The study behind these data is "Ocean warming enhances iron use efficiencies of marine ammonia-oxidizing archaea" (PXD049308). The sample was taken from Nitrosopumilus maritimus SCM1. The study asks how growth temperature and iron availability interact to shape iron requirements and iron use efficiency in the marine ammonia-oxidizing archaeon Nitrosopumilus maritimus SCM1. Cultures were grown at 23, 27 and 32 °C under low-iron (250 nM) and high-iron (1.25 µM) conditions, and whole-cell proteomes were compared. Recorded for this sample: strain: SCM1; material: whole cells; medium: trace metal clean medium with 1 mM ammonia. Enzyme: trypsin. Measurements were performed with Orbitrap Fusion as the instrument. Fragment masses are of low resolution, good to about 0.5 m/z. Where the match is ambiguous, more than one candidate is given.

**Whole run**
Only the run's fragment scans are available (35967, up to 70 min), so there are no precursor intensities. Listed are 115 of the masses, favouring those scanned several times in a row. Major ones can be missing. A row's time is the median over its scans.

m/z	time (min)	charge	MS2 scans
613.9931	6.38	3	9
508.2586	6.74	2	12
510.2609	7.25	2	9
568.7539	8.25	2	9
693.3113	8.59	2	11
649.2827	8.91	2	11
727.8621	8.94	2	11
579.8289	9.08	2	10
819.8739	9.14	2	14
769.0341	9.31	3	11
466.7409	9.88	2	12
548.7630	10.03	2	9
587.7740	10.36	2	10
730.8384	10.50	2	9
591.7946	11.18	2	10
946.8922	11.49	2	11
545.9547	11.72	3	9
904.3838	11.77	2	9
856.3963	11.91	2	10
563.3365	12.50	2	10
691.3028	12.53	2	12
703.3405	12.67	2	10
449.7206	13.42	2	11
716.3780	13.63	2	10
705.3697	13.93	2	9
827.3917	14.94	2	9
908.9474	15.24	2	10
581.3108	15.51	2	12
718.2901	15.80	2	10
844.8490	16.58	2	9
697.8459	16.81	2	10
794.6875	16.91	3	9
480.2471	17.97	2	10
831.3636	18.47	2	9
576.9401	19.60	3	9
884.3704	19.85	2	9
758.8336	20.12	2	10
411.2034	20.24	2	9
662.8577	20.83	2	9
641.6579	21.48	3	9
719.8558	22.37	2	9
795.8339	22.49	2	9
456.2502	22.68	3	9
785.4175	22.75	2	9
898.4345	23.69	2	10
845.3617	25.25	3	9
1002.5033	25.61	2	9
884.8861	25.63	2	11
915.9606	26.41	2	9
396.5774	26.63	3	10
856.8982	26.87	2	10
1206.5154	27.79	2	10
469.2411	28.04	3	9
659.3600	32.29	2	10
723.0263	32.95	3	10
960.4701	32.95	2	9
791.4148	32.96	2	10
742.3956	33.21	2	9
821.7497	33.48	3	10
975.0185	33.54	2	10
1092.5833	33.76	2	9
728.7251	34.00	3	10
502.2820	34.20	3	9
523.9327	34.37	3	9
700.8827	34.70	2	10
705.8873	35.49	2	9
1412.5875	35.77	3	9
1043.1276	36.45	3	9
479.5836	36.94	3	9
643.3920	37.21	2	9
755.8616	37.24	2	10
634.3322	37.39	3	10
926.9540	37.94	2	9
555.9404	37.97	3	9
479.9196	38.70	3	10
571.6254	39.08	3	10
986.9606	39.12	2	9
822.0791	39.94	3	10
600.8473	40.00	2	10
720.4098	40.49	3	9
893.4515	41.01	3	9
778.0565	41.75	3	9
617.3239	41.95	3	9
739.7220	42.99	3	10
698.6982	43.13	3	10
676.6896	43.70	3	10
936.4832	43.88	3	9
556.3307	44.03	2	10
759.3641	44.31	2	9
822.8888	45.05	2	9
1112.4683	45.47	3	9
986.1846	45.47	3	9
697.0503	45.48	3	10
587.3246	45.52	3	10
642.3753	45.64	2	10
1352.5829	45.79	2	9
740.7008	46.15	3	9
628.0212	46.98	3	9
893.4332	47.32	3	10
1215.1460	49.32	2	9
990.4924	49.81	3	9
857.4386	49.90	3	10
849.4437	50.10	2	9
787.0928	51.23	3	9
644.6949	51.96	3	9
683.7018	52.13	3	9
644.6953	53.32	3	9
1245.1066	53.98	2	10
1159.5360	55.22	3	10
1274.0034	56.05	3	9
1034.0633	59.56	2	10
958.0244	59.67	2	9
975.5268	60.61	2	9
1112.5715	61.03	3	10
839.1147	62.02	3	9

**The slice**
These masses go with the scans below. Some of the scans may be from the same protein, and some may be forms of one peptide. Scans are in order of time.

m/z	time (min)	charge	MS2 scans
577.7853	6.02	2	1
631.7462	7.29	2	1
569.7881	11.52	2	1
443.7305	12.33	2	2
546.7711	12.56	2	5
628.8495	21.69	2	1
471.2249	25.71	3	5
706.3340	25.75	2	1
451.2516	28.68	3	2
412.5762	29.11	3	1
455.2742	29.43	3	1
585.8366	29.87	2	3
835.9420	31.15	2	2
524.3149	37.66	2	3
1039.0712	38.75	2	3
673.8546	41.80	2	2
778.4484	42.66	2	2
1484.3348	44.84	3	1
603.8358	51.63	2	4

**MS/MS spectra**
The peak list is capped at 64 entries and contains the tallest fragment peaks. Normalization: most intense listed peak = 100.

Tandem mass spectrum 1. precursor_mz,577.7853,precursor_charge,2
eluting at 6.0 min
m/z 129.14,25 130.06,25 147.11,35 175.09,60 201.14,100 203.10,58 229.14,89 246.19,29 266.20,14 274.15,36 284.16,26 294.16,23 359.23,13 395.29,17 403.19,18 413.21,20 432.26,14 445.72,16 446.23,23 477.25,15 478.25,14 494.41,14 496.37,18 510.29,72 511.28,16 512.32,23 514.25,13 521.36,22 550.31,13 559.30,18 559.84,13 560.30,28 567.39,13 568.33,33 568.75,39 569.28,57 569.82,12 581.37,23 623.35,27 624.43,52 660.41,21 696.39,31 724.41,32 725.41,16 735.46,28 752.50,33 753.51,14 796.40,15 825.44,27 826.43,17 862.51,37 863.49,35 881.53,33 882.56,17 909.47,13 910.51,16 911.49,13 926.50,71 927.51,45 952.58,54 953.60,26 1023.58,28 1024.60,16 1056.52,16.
Peptide: VETTTISEM[Oxidation]K
Est. probability: 99%
Identified fragments:
y1-H2O 129.14
y1 147.11
a2 201.14
b2 229.14
y2 294.16
a4 403.19
b4-H2O 413.21
y4 510.29
y4 isotope 511.28
b5-H2O 514.25
precursor-H2O 2+ 568.75
y5 623.35
y6 724.41
y6 isotope 725.41
y7 825.44
y7 isotope 826.43
y8-NH3 909.47
y8 926.50
y8 isotope 927.51

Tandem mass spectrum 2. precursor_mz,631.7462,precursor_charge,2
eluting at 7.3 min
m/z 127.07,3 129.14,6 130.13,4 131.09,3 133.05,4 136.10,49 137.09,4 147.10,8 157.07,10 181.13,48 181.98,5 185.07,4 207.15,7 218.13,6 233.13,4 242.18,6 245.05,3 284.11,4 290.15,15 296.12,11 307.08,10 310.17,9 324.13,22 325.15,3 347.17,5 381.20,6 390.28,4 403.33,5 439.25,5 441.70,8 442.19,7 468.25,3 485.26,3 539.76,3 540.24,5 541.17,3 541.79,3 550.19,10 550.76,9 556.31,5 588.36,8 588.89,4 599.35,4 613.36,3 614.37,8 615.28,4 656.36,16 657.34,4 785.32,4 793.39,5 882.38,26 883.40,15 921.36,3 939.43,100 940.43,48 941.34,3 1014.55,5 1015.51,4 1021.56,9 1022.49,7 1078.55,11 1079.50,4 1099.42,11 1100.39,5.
Peptide: YC[Carbamidomethyl]GPEGC[Carbamidomethyl]EYK
Est. probability: 99%
Identified fragments:
y1-H2O 129.14
y1 147.10
a2 296.12
b2-NH3 307.08
y2 310.17
b2 324.13
b3 381.20
y3 439.25
y7 2+ 441.70
y9 2+ 550.19
y4 599.35
y5 656.36
y5 isotope 657.34
y6 785.32
y7 882.38
y7 isotope 883.40
y8-H2O 921.36
y8 939.43
y8 isotope 940.43
y9 1099.42
y9 isotope 1100.39

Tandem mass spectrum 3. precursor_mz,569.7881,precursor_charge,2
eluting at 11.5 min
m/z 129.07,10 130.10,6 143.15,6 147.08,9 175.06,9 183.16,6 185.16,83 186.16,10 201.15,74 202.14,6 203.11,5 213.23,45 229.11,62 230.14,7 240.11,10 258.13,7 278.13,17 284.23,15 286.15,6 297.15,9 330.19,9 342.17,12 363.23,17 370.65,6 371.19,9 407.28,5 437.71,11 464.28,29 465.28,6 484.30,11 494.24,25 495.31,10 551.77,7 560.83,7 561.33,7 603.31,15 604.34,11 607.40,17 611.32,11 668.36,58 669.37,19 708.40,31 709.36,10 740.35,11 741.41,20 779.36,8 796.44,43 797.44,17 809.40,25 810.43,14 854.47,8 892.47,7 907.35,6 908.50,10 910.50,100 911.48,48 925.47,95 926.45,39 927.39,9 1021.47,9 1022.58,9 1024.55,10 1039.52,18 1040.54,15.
Relative to scan 1, the neutral mass is about 15.99 Da lighter. Recurring here: that scan's b2 and y1. Shifted by that mass: that scan's y2 to 278.13, y4 to 494.24, y5 to 607.40, y6 to 708.40, y7 to 809.40.
Peptide: VETTTISEMK
Est. probability: 99%
Identified fragments:
y1-H2O 129.07
y1 147.08
a2 201.15
b2 229.11
y2 278.13
b3 330.19
y3 407.28
y4 494.24
y4 isotope 495.31
precursor-H2O 2+ 560.83
y5 607.40
y6 708.40
y6 isotope 709.36
y7 809.40
y7 isotope 810.43
y8-H2O 892.47
y8 910.50
y8 isotope 911.48
y9-H2O 1021.47
y9 1039.52
y9 isotope 1040.54

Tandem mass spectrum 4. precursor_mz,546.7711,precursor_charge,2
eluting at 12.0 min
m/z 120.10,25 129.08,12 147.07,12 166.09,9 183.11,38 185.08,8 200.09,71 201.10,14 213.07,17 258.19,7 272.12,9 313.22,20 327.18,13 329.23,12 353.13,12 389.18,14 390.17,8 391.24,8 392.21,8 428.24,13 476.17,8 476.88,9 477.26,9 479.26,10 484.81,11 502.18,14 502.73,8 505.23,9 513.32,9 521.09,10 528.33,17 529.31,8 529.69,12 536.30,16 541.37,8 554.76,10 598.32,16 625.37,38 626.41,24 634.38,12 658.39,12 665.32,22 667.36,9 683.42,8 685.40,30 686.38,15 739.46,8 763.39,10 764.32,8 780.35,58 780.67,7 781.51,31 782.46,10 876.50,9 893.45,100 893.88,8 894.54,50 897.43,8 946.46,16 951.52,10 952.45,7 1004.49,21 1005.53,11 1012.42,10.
Peptide: AQLDEFNQK
Est. probability: 99%
Identified fragments:
immonium F 120.10
y1-H2O 129.08
y1 147.07
b2-NH3 183.11
b2 200.09
y2-NH3 258.19
b3 313.22
y3 389.18
b4 428.24
y4 536.30
y5 665.32
y6 780.35
y7 893.45
b8 946.46
y8-NH3 1004.49
y8-NH3 isotope 1005.53

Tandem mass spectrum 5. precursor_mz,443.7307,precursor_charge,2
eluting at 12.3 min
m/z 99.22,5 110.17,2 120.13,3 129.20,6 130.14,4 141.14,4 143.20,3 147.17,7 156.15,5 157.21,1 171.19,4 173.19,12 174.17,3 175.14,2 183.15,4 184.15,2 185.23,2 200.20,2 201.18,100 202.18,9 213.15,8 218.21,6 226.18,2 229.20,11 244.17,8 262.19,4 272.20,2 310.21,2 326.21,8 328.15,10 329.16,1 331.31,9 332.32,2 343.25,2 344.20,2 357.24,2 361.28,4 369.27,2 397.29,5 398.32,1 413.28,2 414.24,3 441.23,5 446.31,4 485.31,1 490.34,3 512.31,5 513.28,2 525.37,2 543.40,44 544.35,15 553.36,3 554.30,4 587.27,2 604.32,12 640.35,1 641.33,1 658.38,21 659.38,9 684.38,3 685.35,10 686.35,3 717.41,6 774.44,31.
Peptide: DIDPDLAK
Est. probability: 99%
Identified fragments:
y1-H2O 129.20
y1 147.17
a2 201.18
y2 218.21
b2 229.20
y5 2+ 272.20
b3-H2O 326.21
y3 331.31
a4 413.28
b4 441.23
y4 446.31
y5 543.40
y5 isotope 544.35
y6 658.38
y6 isotope 659.38

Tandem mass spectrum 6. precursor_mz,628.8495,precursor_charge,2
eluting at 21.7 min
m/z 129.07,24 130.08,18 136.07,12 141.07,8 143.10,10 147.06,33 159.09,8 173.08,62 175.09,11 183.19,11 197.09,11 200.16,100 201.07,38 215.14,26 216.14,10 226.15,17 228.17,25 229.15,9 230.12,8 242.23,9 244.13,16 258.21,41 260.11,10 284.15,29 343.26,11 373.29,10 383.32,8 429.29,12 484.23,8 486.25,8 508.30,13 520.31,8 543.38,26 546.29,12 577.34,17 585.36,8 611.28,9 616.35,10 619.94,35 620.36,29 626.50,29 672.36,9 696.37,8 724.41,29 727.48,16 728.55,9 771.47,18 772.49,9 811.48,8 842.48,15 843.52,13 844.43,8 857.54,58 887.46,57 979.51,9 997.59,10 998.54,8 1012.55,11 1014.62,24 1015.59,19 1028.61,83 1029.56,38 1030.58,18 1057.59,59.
Peptide: EIDKVEPWIK
Est. probability: 99%
Identified fragments:
y1-H2O 129.07
y1 147.06
immonium W 159.09
a2 215.14
y2-H2O 242.23
y2 260.11
y3-NH3 429.29
b4 486.25
y4 543.38
b5 585.36
precursor-H2O 2+ 619.94
y5 672.36
b6-H2O 696.37
y6 771.47
y6 isotope 772.49
b7 811.48
b8-H2O 979.51
b8 997.59
y8 1014.62
y8 isotope 1015.59

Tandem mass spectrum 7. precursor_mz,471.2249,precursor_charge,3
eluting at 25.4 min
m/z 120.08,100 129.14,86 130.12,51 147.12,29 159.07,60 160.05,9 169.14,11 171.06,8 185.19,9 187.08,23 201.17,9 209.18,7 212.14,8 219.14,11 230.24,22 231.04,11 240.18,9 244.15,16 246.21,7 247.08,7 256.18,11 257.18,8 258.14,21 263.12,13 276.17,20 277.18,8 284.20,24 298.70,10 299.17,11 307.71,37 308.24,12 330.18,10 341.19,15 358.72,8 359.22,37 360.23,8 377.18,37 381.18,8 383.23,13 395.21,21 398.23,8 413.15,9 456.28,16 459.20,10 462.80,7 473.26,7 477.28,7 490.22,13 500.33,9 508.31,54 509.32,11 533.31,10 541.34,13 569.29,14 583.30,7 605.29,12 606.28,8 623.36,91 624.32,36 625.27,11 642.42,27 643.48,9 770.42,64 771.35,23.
Peptide: TKEPWFDMTEK
Est. probability: 99%
Identified fragments:
immonium F 120.08
y1-H2O 129.14
y1 147.12
immonium W 159.07
b2-H2O 212.14
b2 230.24
y2-H2O 258.14
y2 276.17
b3-H2O 341.19
b3 359.22
y3 377.18
b6 2+ 395.21
b4 456.28
y4 508.31
y4 isotope 509.32
y5 623.36
y5 isotope 624.32
b5 642.42
b5 isotope 643.48
y6 770.42
y6 isotope 771.35

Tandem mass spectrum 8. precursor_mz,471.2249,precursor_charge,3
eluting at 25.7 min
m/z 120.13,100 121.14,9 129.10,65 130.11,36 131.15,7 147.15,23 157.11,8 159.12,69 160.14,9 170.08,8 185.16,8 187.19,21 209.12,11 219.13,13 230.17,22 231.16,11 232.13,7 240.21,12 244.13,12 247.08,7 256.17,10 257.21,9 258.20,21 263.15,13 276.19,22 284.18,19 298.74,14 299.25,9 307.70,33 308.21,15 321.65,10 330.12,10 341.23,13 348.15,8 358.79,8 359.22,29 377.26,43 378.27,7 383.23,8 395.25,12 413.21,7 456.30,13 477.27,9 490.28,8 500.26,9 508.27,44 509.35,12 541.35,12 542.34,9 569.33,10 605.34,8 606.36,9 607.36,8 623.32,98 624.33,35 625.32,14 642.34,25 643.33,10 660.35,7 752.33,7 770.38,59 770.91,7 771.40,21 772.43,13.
Same precursor as scan 7 and at about the same time. Recurring here: that scan's b5, b6 2+, y1, y2, y3, y4, y5 and y6.
Peptide: TKEPWFDMTEK
Est. probability: 99%
Identified fragments:
immonium F 120.13
y1-H2O 129.10
y1 147.15
immonium W 159.12
b2 230.17
y2-H2O 258.20
y2 276.19
b5 2+ 321.65
b3-H2O 341.23
b3 359.22
y3 377.26
y3 isotope 378.27
b6 2+ 395.25
b4 456.30
y4-H2O 490.28
y4 508.27
y4 isotope 509.35
y5 623.32
y5 isotope 624.33
b5 642.34
b5 isotope 643.33
y6-H2O 752.33
y6 770.38

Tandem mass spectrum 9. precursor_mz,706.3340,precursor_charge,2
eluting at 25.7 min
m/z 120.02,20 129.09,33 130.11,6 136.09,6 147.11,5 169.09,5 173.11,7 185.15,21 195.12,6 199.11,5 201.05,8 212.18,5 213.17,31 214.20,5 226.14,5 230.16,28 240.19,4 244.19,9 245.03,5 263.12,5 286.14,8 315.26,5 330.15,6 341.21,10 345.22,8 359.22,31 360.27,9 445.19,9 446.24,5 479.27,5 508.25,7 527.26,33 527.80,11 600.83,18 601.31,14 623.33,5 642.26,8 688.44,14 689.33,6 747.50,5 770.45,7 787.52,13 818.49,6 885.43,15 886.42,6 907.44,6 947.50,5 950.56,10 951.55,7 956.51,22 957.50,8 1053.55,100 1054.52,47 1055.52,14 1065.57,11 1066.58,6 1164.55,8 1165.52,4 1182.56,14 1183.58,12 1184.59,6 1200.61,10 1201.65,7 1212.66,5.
The same neutral mass as scan 7, in a different charge state and at about the same time. Shared peaks include that scan's b2, b3, b5, y1, y4, y5 and y6.
Peptide: TKEPWFDMTEK
Est. probability: 99%
Identified fragments:
immonium F 120.02
y1-H2O 129.09
y1 147.11
b2-H2O 212.18
b2-NH3 213.17
b2 230.16
b3-H2O 341.21
b3 359.22
y4 508.25
y8 2+ 527.26
y5 623.33
b5 642.26
y6 770.45
y7 956.51
y7 isotope 957.50
y8 1053.55
y8 isotope 1054.52
y9-H2O 1164.55
y9 1182.56
y9 isotope 1183.58

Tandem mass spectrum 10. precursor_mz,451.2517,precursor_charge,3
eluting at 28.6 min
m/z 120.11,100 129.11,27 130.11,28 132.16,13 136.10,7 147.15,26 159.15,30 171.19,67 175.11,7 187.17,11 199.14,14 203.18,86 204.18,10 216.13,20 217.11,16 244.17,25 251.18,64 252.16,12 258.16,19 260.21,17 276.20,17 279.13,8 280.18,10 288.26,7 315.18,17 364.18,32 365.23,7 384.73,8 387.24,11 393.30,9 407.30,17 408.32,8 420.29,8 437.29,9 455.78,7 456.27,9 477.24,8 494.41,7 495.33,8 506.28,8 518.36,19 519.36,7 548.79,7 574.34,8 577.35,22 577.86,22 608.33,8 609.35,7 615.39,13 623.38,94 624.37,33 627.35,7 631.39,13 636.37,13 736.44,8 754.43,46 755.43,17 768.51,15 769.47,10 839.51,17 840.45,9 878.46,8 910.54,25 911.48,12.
Peptide: VVGWAAHIIEEK
Est. probability: 99%
Identified fragments:
y1-H2O 129.11
y1-NH3 130.11
y1 147.15
immonium W 159.15
a2 171.19
b2 199.14
y3 2+ 203.18
y2-H2O 258.16
y2 276.20
y6 2+ 384.73
y3-H2O 387.24
y7 2+ 420.29
y8 2+ 455.78
b5-H2O 495.33
y4 518.36
y4 isotope 519.36
y9 2+ 548.79
y10 2+ 577.35
y5 631.39
y6 768.51
y7 839.51
y7 isotope 840.45
y8 910.54
y8 isotope 911.48

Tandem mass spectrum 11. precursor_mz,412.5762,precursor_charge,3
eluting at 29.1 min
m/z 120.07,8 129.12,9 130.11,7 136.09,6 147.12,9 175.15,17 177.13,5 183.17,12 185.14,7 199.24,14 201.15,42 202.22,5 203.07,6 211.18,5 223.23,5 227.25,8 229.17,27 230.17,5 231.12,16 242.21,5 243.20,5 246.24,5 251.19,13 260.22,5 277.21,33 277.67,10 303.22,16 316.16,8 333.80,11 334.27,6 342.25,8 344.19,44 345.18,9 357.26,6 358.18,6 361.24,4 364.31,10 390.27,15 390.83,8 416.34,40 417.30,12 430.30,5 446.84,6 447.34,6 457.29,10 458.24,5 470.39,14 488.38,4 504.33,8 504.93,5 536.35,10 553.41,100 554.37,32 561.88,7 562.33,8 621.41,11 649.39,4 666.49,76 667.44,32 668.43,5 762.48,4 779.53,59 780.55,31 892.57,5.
Peptide: IDDILIHLQR
Est. probability: 99%
Identified fragments:
y1 175.15
a2 201.15
b2-H2O 211.18
b2 229.17
y2 303.22
a3 316.16
y5 2+ 333.80
b6 2+ 342.25
b3 344.19
y6 2+ 390.27
y3 416.34
y3 isotope 417.30
y7 2+ 446.84
b4 457.29
y8 2+ 504.33
y4-NH3 536.35
y4 553.41
y4 isotope 554.37
y9 2+ 561.88
y5-NH3 649.39
y5 666.49
y5 isotope 667.44
y6-NH3 762.48
y6 779.53
y6 isotope 780.55
y7 892.57

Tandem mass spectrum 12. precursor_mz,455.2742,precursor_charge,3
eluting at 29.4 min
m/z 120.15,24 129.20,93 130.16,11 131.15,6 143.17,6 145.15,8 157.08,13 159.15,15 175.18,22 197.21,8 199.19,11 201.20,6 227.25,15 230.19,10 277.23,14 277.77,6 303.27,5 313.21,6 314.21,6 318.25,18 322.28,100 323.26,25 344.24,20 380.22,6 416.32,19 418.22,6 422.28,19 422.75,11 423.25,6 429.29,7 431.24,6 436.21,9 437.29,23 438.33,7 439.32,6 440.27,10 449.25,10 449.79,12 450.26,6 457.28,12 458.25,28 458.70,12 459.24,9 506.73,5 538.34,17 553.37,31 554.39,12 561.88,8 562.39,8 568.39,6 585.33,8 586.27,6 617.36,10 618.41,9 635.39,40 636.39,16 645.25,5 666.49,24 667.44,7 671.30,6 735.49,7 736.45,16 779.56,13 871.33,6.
Compared with scan 11, the neutral mass is about 128.09 Da heavier. Recurring here: that scan's y1, y2, y3, y4, y5, y6 and y9 2+. Moved by the same mass: scan 11's b4 to 585.33 (b5 here).
Peptide: KIDDILIHLQR
Est. probability: 99%
Identified fragments:
y1 175.18
y4 2+ 277.23
y2 303.27
y3 416.32
y4 553.37
y4 isotope 554.39
y9 2+ 561.88
b5-NH3 568.39
b5 585.33
y5 666.49
y5 isotope 667.44
y6 779.56

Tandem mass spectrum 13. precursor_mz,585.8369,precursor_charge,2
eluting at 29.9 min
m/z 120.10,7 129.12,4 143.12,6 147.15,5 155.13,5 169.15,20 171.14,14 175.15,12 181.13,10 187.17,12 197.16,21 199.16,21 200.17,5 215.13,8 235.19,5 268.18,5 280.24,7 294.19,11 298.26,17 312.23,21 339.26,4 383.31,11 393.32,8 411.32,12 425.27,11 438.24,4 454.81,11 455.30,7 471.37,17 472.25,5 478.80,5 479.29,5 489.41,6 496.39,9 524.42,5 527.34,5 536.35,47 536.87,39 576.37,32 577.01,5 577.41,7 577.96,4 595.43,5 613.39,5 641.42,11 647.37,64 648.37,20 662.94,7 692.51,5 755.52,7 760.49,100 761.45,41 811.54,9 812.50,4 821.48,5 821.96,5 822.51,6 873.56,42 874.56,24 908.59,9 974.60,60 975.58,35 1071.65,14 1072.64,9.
Peptide: VPTIIASWQR
Est. probability: 99%
Identified fragments:
a2 169.15
y1 175.15
b2 197.16
b3-H2O 280.24
b3 298.26
a4 383.31
b4-H2O 393.32
b4 411.32
y3-H2O 471.37
y3 489.41
a5 496.39
b5 524.42
y9 2+ 536.35
y4 576.37
precursor-H2O 2+ 577.01
b6 595.43
y5 647.37
y5 isotope 648.37
y6 760.49
y6 isotope 761.45
y7 873.56
y7 isotope 874.56
y8 974.60
y8 isotope 975.58
y9 1071.65
y9 isotope 1072.64

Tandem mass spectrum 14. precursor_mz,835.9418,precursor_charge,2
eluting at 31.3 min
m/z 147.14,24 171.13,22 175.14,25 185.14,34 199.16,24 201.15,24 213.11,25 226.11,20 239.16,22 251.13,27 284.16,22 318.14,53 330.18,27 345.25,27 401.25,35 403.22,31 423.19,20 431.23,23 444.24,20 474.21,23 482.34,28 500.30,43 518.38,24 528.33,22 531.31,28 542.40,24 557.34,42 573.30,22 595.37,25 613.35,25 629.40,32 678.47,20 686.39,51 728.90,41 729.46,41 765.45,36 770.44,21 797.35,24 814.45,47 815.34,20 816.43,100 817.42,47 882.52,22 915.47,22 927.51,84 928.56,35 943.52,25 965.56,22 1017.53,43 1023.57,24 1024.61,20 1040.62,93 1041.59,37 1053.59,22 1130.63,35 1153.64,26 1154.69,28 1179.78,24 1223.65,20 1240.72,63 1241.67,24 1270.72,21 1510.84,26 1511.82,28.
Peptide: TTDISIILQERPNGN
Est. probability: 99%
Identified fragments:
a2 175.14
b2-H2O 185.14
b3 318.14
y4 401.25
b4 431.23
b5-H2O 500.30
b5 518.38
y5 557.34
b6-H2O 613.35
y6 686.39
y7-NH3 797.35
y7 814.45
y7 isotope 815.34
y8 927.51
y8 isotope 928.56
y9-NH3 1023.57
y9 1040.62
y9 isotope 1041.59
y10 1153.64
y11-NH3 1223.65
y11 1240.72
y11 isotope 1241.67
b11 1270.72
a14 1510.84

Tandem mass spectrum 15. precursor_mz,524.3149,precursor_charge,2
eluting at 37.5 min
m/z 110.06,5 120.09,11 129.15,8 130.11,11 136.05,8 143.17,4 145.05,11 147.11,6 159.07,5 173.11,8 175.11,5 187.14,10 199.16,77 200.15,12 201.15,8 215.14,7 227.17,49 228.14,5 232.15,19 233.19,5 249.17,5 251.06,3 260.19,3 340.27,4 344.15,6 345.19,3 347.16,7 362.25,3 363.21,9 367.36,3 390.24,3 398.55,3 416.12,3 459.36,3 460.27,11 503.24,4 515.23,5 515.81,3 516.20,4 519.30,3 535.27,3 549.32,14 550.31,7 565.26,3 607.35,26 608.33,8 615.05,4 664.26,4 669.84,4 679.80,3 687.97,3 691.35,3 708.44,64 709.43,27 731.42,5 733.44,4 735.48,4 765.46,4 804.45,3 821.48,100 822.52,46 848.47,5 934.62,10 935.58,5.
Peptide: IIITFLDGR
Est. probability: 99%
Identified fragments:
immonium F 120.09
y1 175.11
a2 199.16
y2-NH3 215.14
b2 227.17
y2 232.15
b3 340.27
y3 347.16
y4 460.27
y5 607.35
y5 isotope 608.33
y6-NH3 691.35
y6 708.44
y6 isotope 709.43
y7-NH3 804.45
y7 821.48
y7 isotope 822.52
y8 934.62
y8 isotope 935.58

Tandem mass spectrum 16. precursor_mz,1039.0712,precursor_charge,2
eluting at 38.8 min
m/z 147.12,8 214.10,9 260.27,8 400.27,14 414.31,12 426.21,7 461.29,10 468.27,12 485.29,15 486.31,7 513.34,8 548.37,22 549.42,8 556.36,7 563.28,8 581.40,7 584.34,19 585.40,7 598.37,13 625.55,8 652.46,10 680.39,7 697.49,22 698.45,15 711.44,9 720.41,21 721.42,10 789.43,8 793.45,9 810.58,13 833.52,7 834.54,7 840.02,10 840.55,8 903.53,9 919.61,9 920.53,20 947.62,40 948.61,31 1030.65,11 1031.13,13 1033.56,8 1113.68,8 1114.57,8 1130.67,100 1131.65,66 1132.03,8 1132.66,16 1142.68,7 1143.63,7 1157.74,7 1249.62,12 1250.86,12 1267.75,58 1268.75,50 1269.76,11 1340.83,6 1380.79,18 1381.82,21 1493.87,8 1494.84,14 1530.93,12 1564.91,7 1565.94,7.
Peptide: VNADLALLHPLSIGDSSNLK
Est. probability: 99%
Identified fragments:
y1 147.12
b2 214.10
y2 260.27
b4 400.27
y4 461.29
a5 485.29
b5 513.34
y5 548.37
y5 isotope 549.42
a6 556.36
b6 584.34
b6 isotope 585.40
y12-H2O 2+ 625.55
b7-NH3 680.39
b7 697.49
y7 720.41
y7 isotope 721.42
b8-NH3 793.45
b8 810.58
y8 833.52
y9-NH3 903.53
a9 919.61
y9 920.53
b9 947.62
y10 1033.56
y11-NH3 1113.68
y11 1130.67
y11 isotope 1131.65
b11 1157.74
y12-H2O 1249.62
y12 1267.75
y12 isotope 1268.75
b13-NH3 1340.83
y13 1380.79
y14 1493.87
y15 1564.91
y15 isotope 1565.94

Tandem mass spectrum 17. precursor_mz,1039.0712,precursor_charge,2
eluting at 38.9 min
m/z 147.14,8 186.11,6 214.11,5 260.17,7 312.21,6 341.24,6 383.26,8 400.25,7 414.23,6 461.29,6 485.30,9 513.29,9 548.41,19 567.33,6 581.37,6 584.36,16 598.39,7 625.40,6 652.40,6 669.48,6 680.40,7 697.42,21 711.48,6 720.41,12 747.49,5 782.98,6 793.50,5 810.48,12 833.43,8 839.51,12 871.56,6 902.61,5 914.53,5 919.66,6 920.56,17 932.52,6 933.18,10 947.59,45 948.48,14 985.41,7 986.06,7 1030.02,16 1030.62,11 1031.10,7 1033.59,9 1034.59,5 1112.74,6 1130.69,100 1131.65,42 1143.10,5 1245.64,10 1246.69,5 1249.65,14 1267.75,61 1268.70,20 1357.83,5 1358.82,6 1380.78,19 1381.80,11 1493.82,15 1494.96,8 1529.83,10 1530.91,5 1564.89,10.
The same precursor as scan 16 and at about the same time. The peaks in common include that scan's y8, y9, y10, y11, y12, y13, y14 and y15.
Peptide: VNADLALLHPLSIGDSSNLK
Est. probability: 99%
Identified fragments:
y1 147.14
a2 186.11
b2 214.11
y2 260.17
b4-NH3 383.26
b4 400.25
y4 461.29
a5 485.30
b5 513.29
y5 548.41
b6-NH3 567.33
b6 584.36
y12-H2O 2+ 625.40
a7 669.48
b7-NH3 680.40
b7 697.42
y7 720.41
y14 2+ 747.49
y15 2+ 782.98
b8-NH3 793.50
b8 810.48
y8 833.43
y16 2+ 839.51
y9-H2O 902.61
a9 919.66
y9 920.56
y18 2+ 932.52
b9 947.59
b9 isotope 948.48
precursor-H2O 2+ 1030.02
y10 1033.59
y10 isotope 1034.59
y11-H2O 1112.74
y11 1130.69
y11 isotope 1131.65
y12-H2O 1249.65
y12 1267.75
y12 isotope 1268.70
b13 1357.83
b13 isotope 1358.82
y13 1380.78
y13 isotope 1381.80
y14 1493.82
y14 isotope 1494.96
b15 1529.83
b15 isotope 1530.91
y15 1564.89

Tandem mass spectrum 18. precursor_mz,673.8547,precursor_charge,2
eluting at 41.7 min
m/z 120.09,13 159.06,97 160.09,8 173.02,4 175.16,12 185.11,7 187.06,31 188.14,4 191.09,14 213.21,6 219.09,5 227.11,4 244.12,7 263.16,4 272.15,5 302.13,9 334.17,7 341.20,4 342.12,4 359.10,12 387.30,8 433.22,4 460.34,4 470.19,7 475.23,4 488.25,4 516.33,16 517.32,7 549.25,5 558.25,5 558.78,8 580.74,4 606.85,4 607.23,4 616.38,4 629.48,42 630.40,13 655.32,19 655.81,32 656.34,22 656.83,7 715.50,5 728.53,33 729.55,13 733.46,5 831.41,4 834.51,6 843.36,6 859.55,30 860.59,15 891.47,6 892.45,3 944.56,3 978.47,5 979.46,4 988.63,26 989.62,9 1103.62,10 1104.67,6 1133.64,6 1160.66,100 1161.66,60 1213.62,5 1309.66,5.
Peptide: SVGDEMVLEVLR
Est. probability: 99%
Identified fragments:
a2 159.06
y1 175.16
b2 187.06
b3-NH3 227.11
b3 244.12
b4-H2O 341.20
b4 359.10
y3 387.30
a5 460.34
b5-H2O 470.19
b5 488.25
y4 516.33
y4 isotope 517.32
y5 629.48
y6 728.53
y6 isotope 729.55
b8 831.41
y7 859.55
y7 isotope 860.59
y8 988.63
y8 isotope 989.62
y9 1103.62
y9 isotope 1104.67
y10 1160.66
y10 isotope 1161.66

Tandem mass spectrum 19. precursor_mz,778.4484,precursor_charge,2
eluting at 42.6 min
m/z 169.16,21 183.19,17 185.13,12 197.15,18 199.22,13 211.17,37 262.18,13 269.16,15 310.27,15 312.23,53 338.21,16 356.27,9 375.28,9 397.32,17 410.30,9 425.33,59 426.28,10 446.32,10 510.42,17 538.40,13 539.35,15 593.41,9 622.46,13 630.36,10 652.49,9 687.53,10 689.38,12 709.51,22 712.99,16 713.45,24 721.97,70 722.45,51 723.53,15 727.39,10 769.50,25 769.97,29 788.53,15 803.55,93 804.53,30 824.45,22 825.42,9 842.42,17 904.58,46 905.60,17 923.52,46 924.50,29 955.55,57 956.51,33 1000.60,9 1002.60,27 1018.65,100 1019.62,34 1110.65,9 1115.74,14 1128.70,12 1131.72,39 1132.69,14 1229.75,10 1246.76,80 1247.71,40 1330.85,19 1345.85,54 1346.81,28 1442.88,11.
Peptide: IPVDLNTPIFAISR
Est. probability: 99%
Identified fragments:
a2 183.19
b2 211.17
y2 262.18
b3 310.27
y3 375.28
a4 397.32
b4 425.33
b4 isotope 426.28
y4 446.32
a5 510.42
b5 538.40
y5 593.41
b6 652.49
y6-NH3 689.38
y13 2+ 721.97
precursor-H2O 2+ 769.50
y7 803.55
y7 isotope 804.53
y8 904.58
y8 isotope 905.60
y9-H2O 1000.60
y9 1018.65
y9 isotope 1019.62
b10 1110.65
y10 1131.72
y10 isotope 1132.69
y11-NH3 1229.75
y11 1246.76
y11 isotope 1247.71
y12 1345.85
y12 isotope 1346.81
y13 1442.88

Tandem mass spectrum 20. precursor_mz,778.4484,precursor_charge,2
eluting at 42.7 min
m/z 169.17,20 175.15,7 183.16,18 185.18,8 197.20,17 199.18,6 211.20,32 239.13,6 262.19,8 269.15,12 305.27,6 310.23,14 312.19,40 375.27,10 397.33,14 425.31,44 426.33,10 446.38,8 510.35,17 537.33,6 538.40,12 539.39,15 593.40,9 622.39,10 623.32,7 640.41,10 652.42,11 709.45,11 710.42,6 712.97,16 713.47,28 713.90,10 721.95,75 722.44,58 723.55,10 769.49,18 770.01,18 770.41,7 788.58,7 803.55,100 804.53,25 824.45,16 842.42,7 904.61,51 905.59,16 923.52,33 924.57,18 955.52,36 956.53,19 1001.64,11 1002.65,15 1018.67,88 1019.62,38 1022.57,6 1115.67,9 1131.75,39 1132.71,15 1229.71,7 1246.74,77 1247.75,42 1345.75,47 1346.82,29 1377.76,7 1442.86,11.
The same precursor as scan 19 and at about the same time. Shared peaks include that scan's y7, y8, y9, y10, y11, y12, y13 and y13 2+.
Peptide: IPVDLNTPIFAISR
Est. probability: 99%
Identified fragments:
y1 175.15
a2 183.16
b2 211.20
y2 262.19
b3 310.23
y3 375.27
a4 397.33
b4 425.31
b4 isotope 426.33
y4 446.38
a5 510.35
b5 538.40
y5 593.40
b6 652.42
y13-H2O 2+ 712.97
y13 2+ 721.95
precursor-H2O 2+ 769.49
y7 803.55
y7 isotope 804.53
y8 904.61
y8 isotope 905.59
y9-NH3 1001.64
y9 1018.67
y9 isotope 1019.62
y10 1131.75
y10 isotope 1132.71
y11-NH3 1229.71
y11 1246.74
y11 isotope 1247.75
y12 1345.75
y12 isotope 1346.82
y13 1442.86

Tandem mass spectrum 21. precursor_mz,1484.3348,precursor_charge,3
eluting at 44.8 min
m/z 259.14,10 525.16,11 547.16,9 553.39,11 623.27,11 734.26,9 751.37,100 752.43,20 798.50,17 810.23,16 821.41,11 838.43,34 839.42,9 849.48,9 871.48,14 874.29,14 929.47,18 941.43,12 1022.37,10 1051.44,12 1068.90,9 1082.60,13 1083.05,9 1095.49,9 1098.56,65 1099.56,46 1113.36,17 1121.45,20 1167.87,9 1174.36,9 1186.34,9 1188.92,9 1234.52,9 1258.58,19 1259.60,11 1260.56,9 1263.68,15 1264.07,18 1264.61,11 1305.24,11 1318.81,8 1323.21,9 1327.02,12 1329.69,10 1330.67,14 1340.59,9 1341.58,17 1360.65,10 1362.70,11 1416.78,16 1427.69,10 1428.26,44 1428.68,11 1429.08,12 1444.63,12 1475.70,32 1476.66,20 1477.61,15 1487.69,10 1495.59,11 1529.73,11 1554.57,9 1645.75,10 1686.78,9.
Peptide: no reliable match

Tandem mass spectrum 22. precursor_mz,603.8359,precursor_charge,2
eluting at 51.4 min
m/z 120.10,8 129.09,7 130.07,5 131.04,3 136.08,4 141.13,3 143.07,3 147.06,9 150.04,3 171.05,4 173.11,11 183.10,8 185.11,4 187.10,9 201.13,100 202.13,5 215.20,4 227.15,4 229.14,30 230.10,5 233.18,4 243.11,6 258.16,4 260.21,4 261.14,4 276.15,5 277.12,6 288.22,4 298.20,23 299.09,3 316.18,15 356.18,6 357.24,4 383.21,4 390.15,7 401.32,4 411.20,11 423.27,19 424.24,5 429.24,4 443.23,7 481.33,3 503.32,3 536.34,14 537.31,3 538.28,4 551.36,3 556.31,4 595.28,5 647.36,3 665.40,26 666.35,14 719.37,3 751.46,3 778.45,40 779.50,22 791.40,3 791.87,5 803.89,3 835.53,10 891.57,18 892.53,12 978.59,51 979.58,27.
Peptide: DLSLIEIFEK
Est. probability: 99%
Identified fragments:
immonium F 120.10
y1-H2O 129.09
y1 147.06
a2 201.13
b2 229.14
y2-H2O 258.16
y2 276.15
a3 288.22
b3-H2O 298.20
b3 316.18
a4 401.32
b4-H2O 411.20
y3 423.27
y3 isotope 424.24
b4 429.24
y4 536.34
y4 isotope 537.31
y5-H2O 647.36
y5 665.40
y5 isotope 666.35
y6 778.45
y6 isotope 779.50
y7 891.57
y7 isotope 892.53
y8 978.59
y8 isotope 979.58

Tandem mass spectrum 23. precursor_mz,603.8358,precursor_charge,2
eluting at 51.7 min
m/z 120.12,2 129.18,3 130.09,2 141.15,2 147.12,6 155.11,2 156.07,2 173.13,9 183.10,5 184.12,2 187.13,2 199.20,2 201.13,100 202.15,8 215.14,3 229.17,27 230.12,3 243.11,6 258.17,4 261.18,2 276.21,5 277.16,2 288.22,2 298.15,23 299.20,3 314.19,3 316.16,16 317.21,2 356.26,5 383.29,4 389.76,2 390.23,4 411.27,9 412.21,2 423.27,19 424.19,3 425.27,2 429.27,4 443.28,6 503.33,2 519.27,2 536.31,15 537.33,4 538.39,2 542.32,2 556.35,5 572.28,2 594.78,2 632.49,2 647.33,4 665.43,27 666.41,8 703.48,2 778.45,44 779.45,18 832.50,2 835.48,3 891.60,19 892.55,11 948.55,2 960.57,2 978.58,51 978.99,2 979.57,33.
The same precursor as scan 22 and at about the same time. Recurring here: scan 22's y1, y2, y3, y4, y5, y6, y7 and y8.
Peptide: DLSLIEIFEK
Est. probability: 99%
Identified fragments:
immonium F 120.12
y1-H2O 129.18
y1 147.12
a2 201.13
b2 229.17
y2-H2O 258.17
y2 276.21
a3 288.22
b3-H2O 298.15
b3 316.16
b4-H2O 411.27
y3 423.27
y3 isotope 424.19
b4 429.27
y4-NH3 519.27
y4 536.31
y4 isotope 537.33
b5 542.32
y5-H2O 647.33
y5 665.43
y5 isotope 666.41
y6 778.45
y6 isotope 779.45
y7 891.60
y7 isotope 892.55
y8-H2O 960.57
y8 978.58

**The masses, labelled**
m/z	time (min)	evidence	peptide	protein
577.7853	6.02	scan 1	VETTTISEM[Oxidation]K	Citrate synthase (A9A4L7)
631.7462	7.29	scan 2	YC[Carbamidomethyl]GPEGC[Carbamidomethyl]EYK	Citrate synthase (A9A4L7)
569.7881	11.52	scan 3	VETTTISEMK	Citrate synthase (A9A4L7)
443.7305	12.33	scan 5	DIDPDLAK	2-alkenal reductase (A9A361)
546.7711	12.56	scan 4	AQLDEFNQK	Citrate synthase (A9A4L7)
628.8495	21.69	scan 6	EIDKVEPWIK	Citrate synthase (A9A4L7)
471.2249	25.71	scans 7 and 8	TKEPWFDMTEK	Citrate synthase (A9A4L7)
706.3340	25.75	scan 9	TKEPWFDMTEK	Citrate synthase (A9A4L7)
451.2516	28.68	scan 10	VVGWAAHIIEEK	Citrate synthase (A9A4L7)
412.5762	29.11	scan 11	IDDILIHLQR	2-alkenal reductase (A9A361)
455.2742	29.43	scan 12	KIDDILIHLQR	2-alkenal reductase (A9A361)
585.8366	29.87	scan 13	VPTIIASWQR	Citrate synthase (A9A4L7)
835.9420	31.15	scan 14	TTDISIILQERPNGN	2-alkenal reductase (A9A361)
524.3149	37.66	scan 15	IIITFLDGR	2-alkenal reductase (A9A361)
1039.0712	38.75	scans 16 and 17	VNADLALLHPLSIGDSSNLK	2-alkenal reductase (A9A361)
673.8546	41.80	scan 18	SVGDEMVLEVLR	2-alkenal reductase (A9A361)
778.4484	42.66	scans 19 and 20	IPVDLNTPIFAISR	Citrate synthase (A9A4L7)
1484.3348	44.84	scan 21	unlabelled	-
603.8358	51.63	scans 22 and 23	DLSLIEIFEK	2-alkenal reductase (A9A361)

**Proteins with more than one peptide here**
- Scans 1, 2, 3, 4, 6, 7, 8, 9, 10, 13, 19 and 20: 8 peptides of Citrate synthase (Nmar_1099, A9A4L7). These scans cover residues 60-68, 128-137, 235-244, 282-302, 326-351 and 372-381 of its 387 residues.
- Scans 5, 11, 12, 14, 15, 16, 17, 18, 22 and 23: 8 peptides of 2-alkenal reductase (Nmar_0594, A9A361). These scans cover residues 57-66, 112-120, 140-159, 273-280, 337-347, 350-361 and 365-379 of its 379 residues.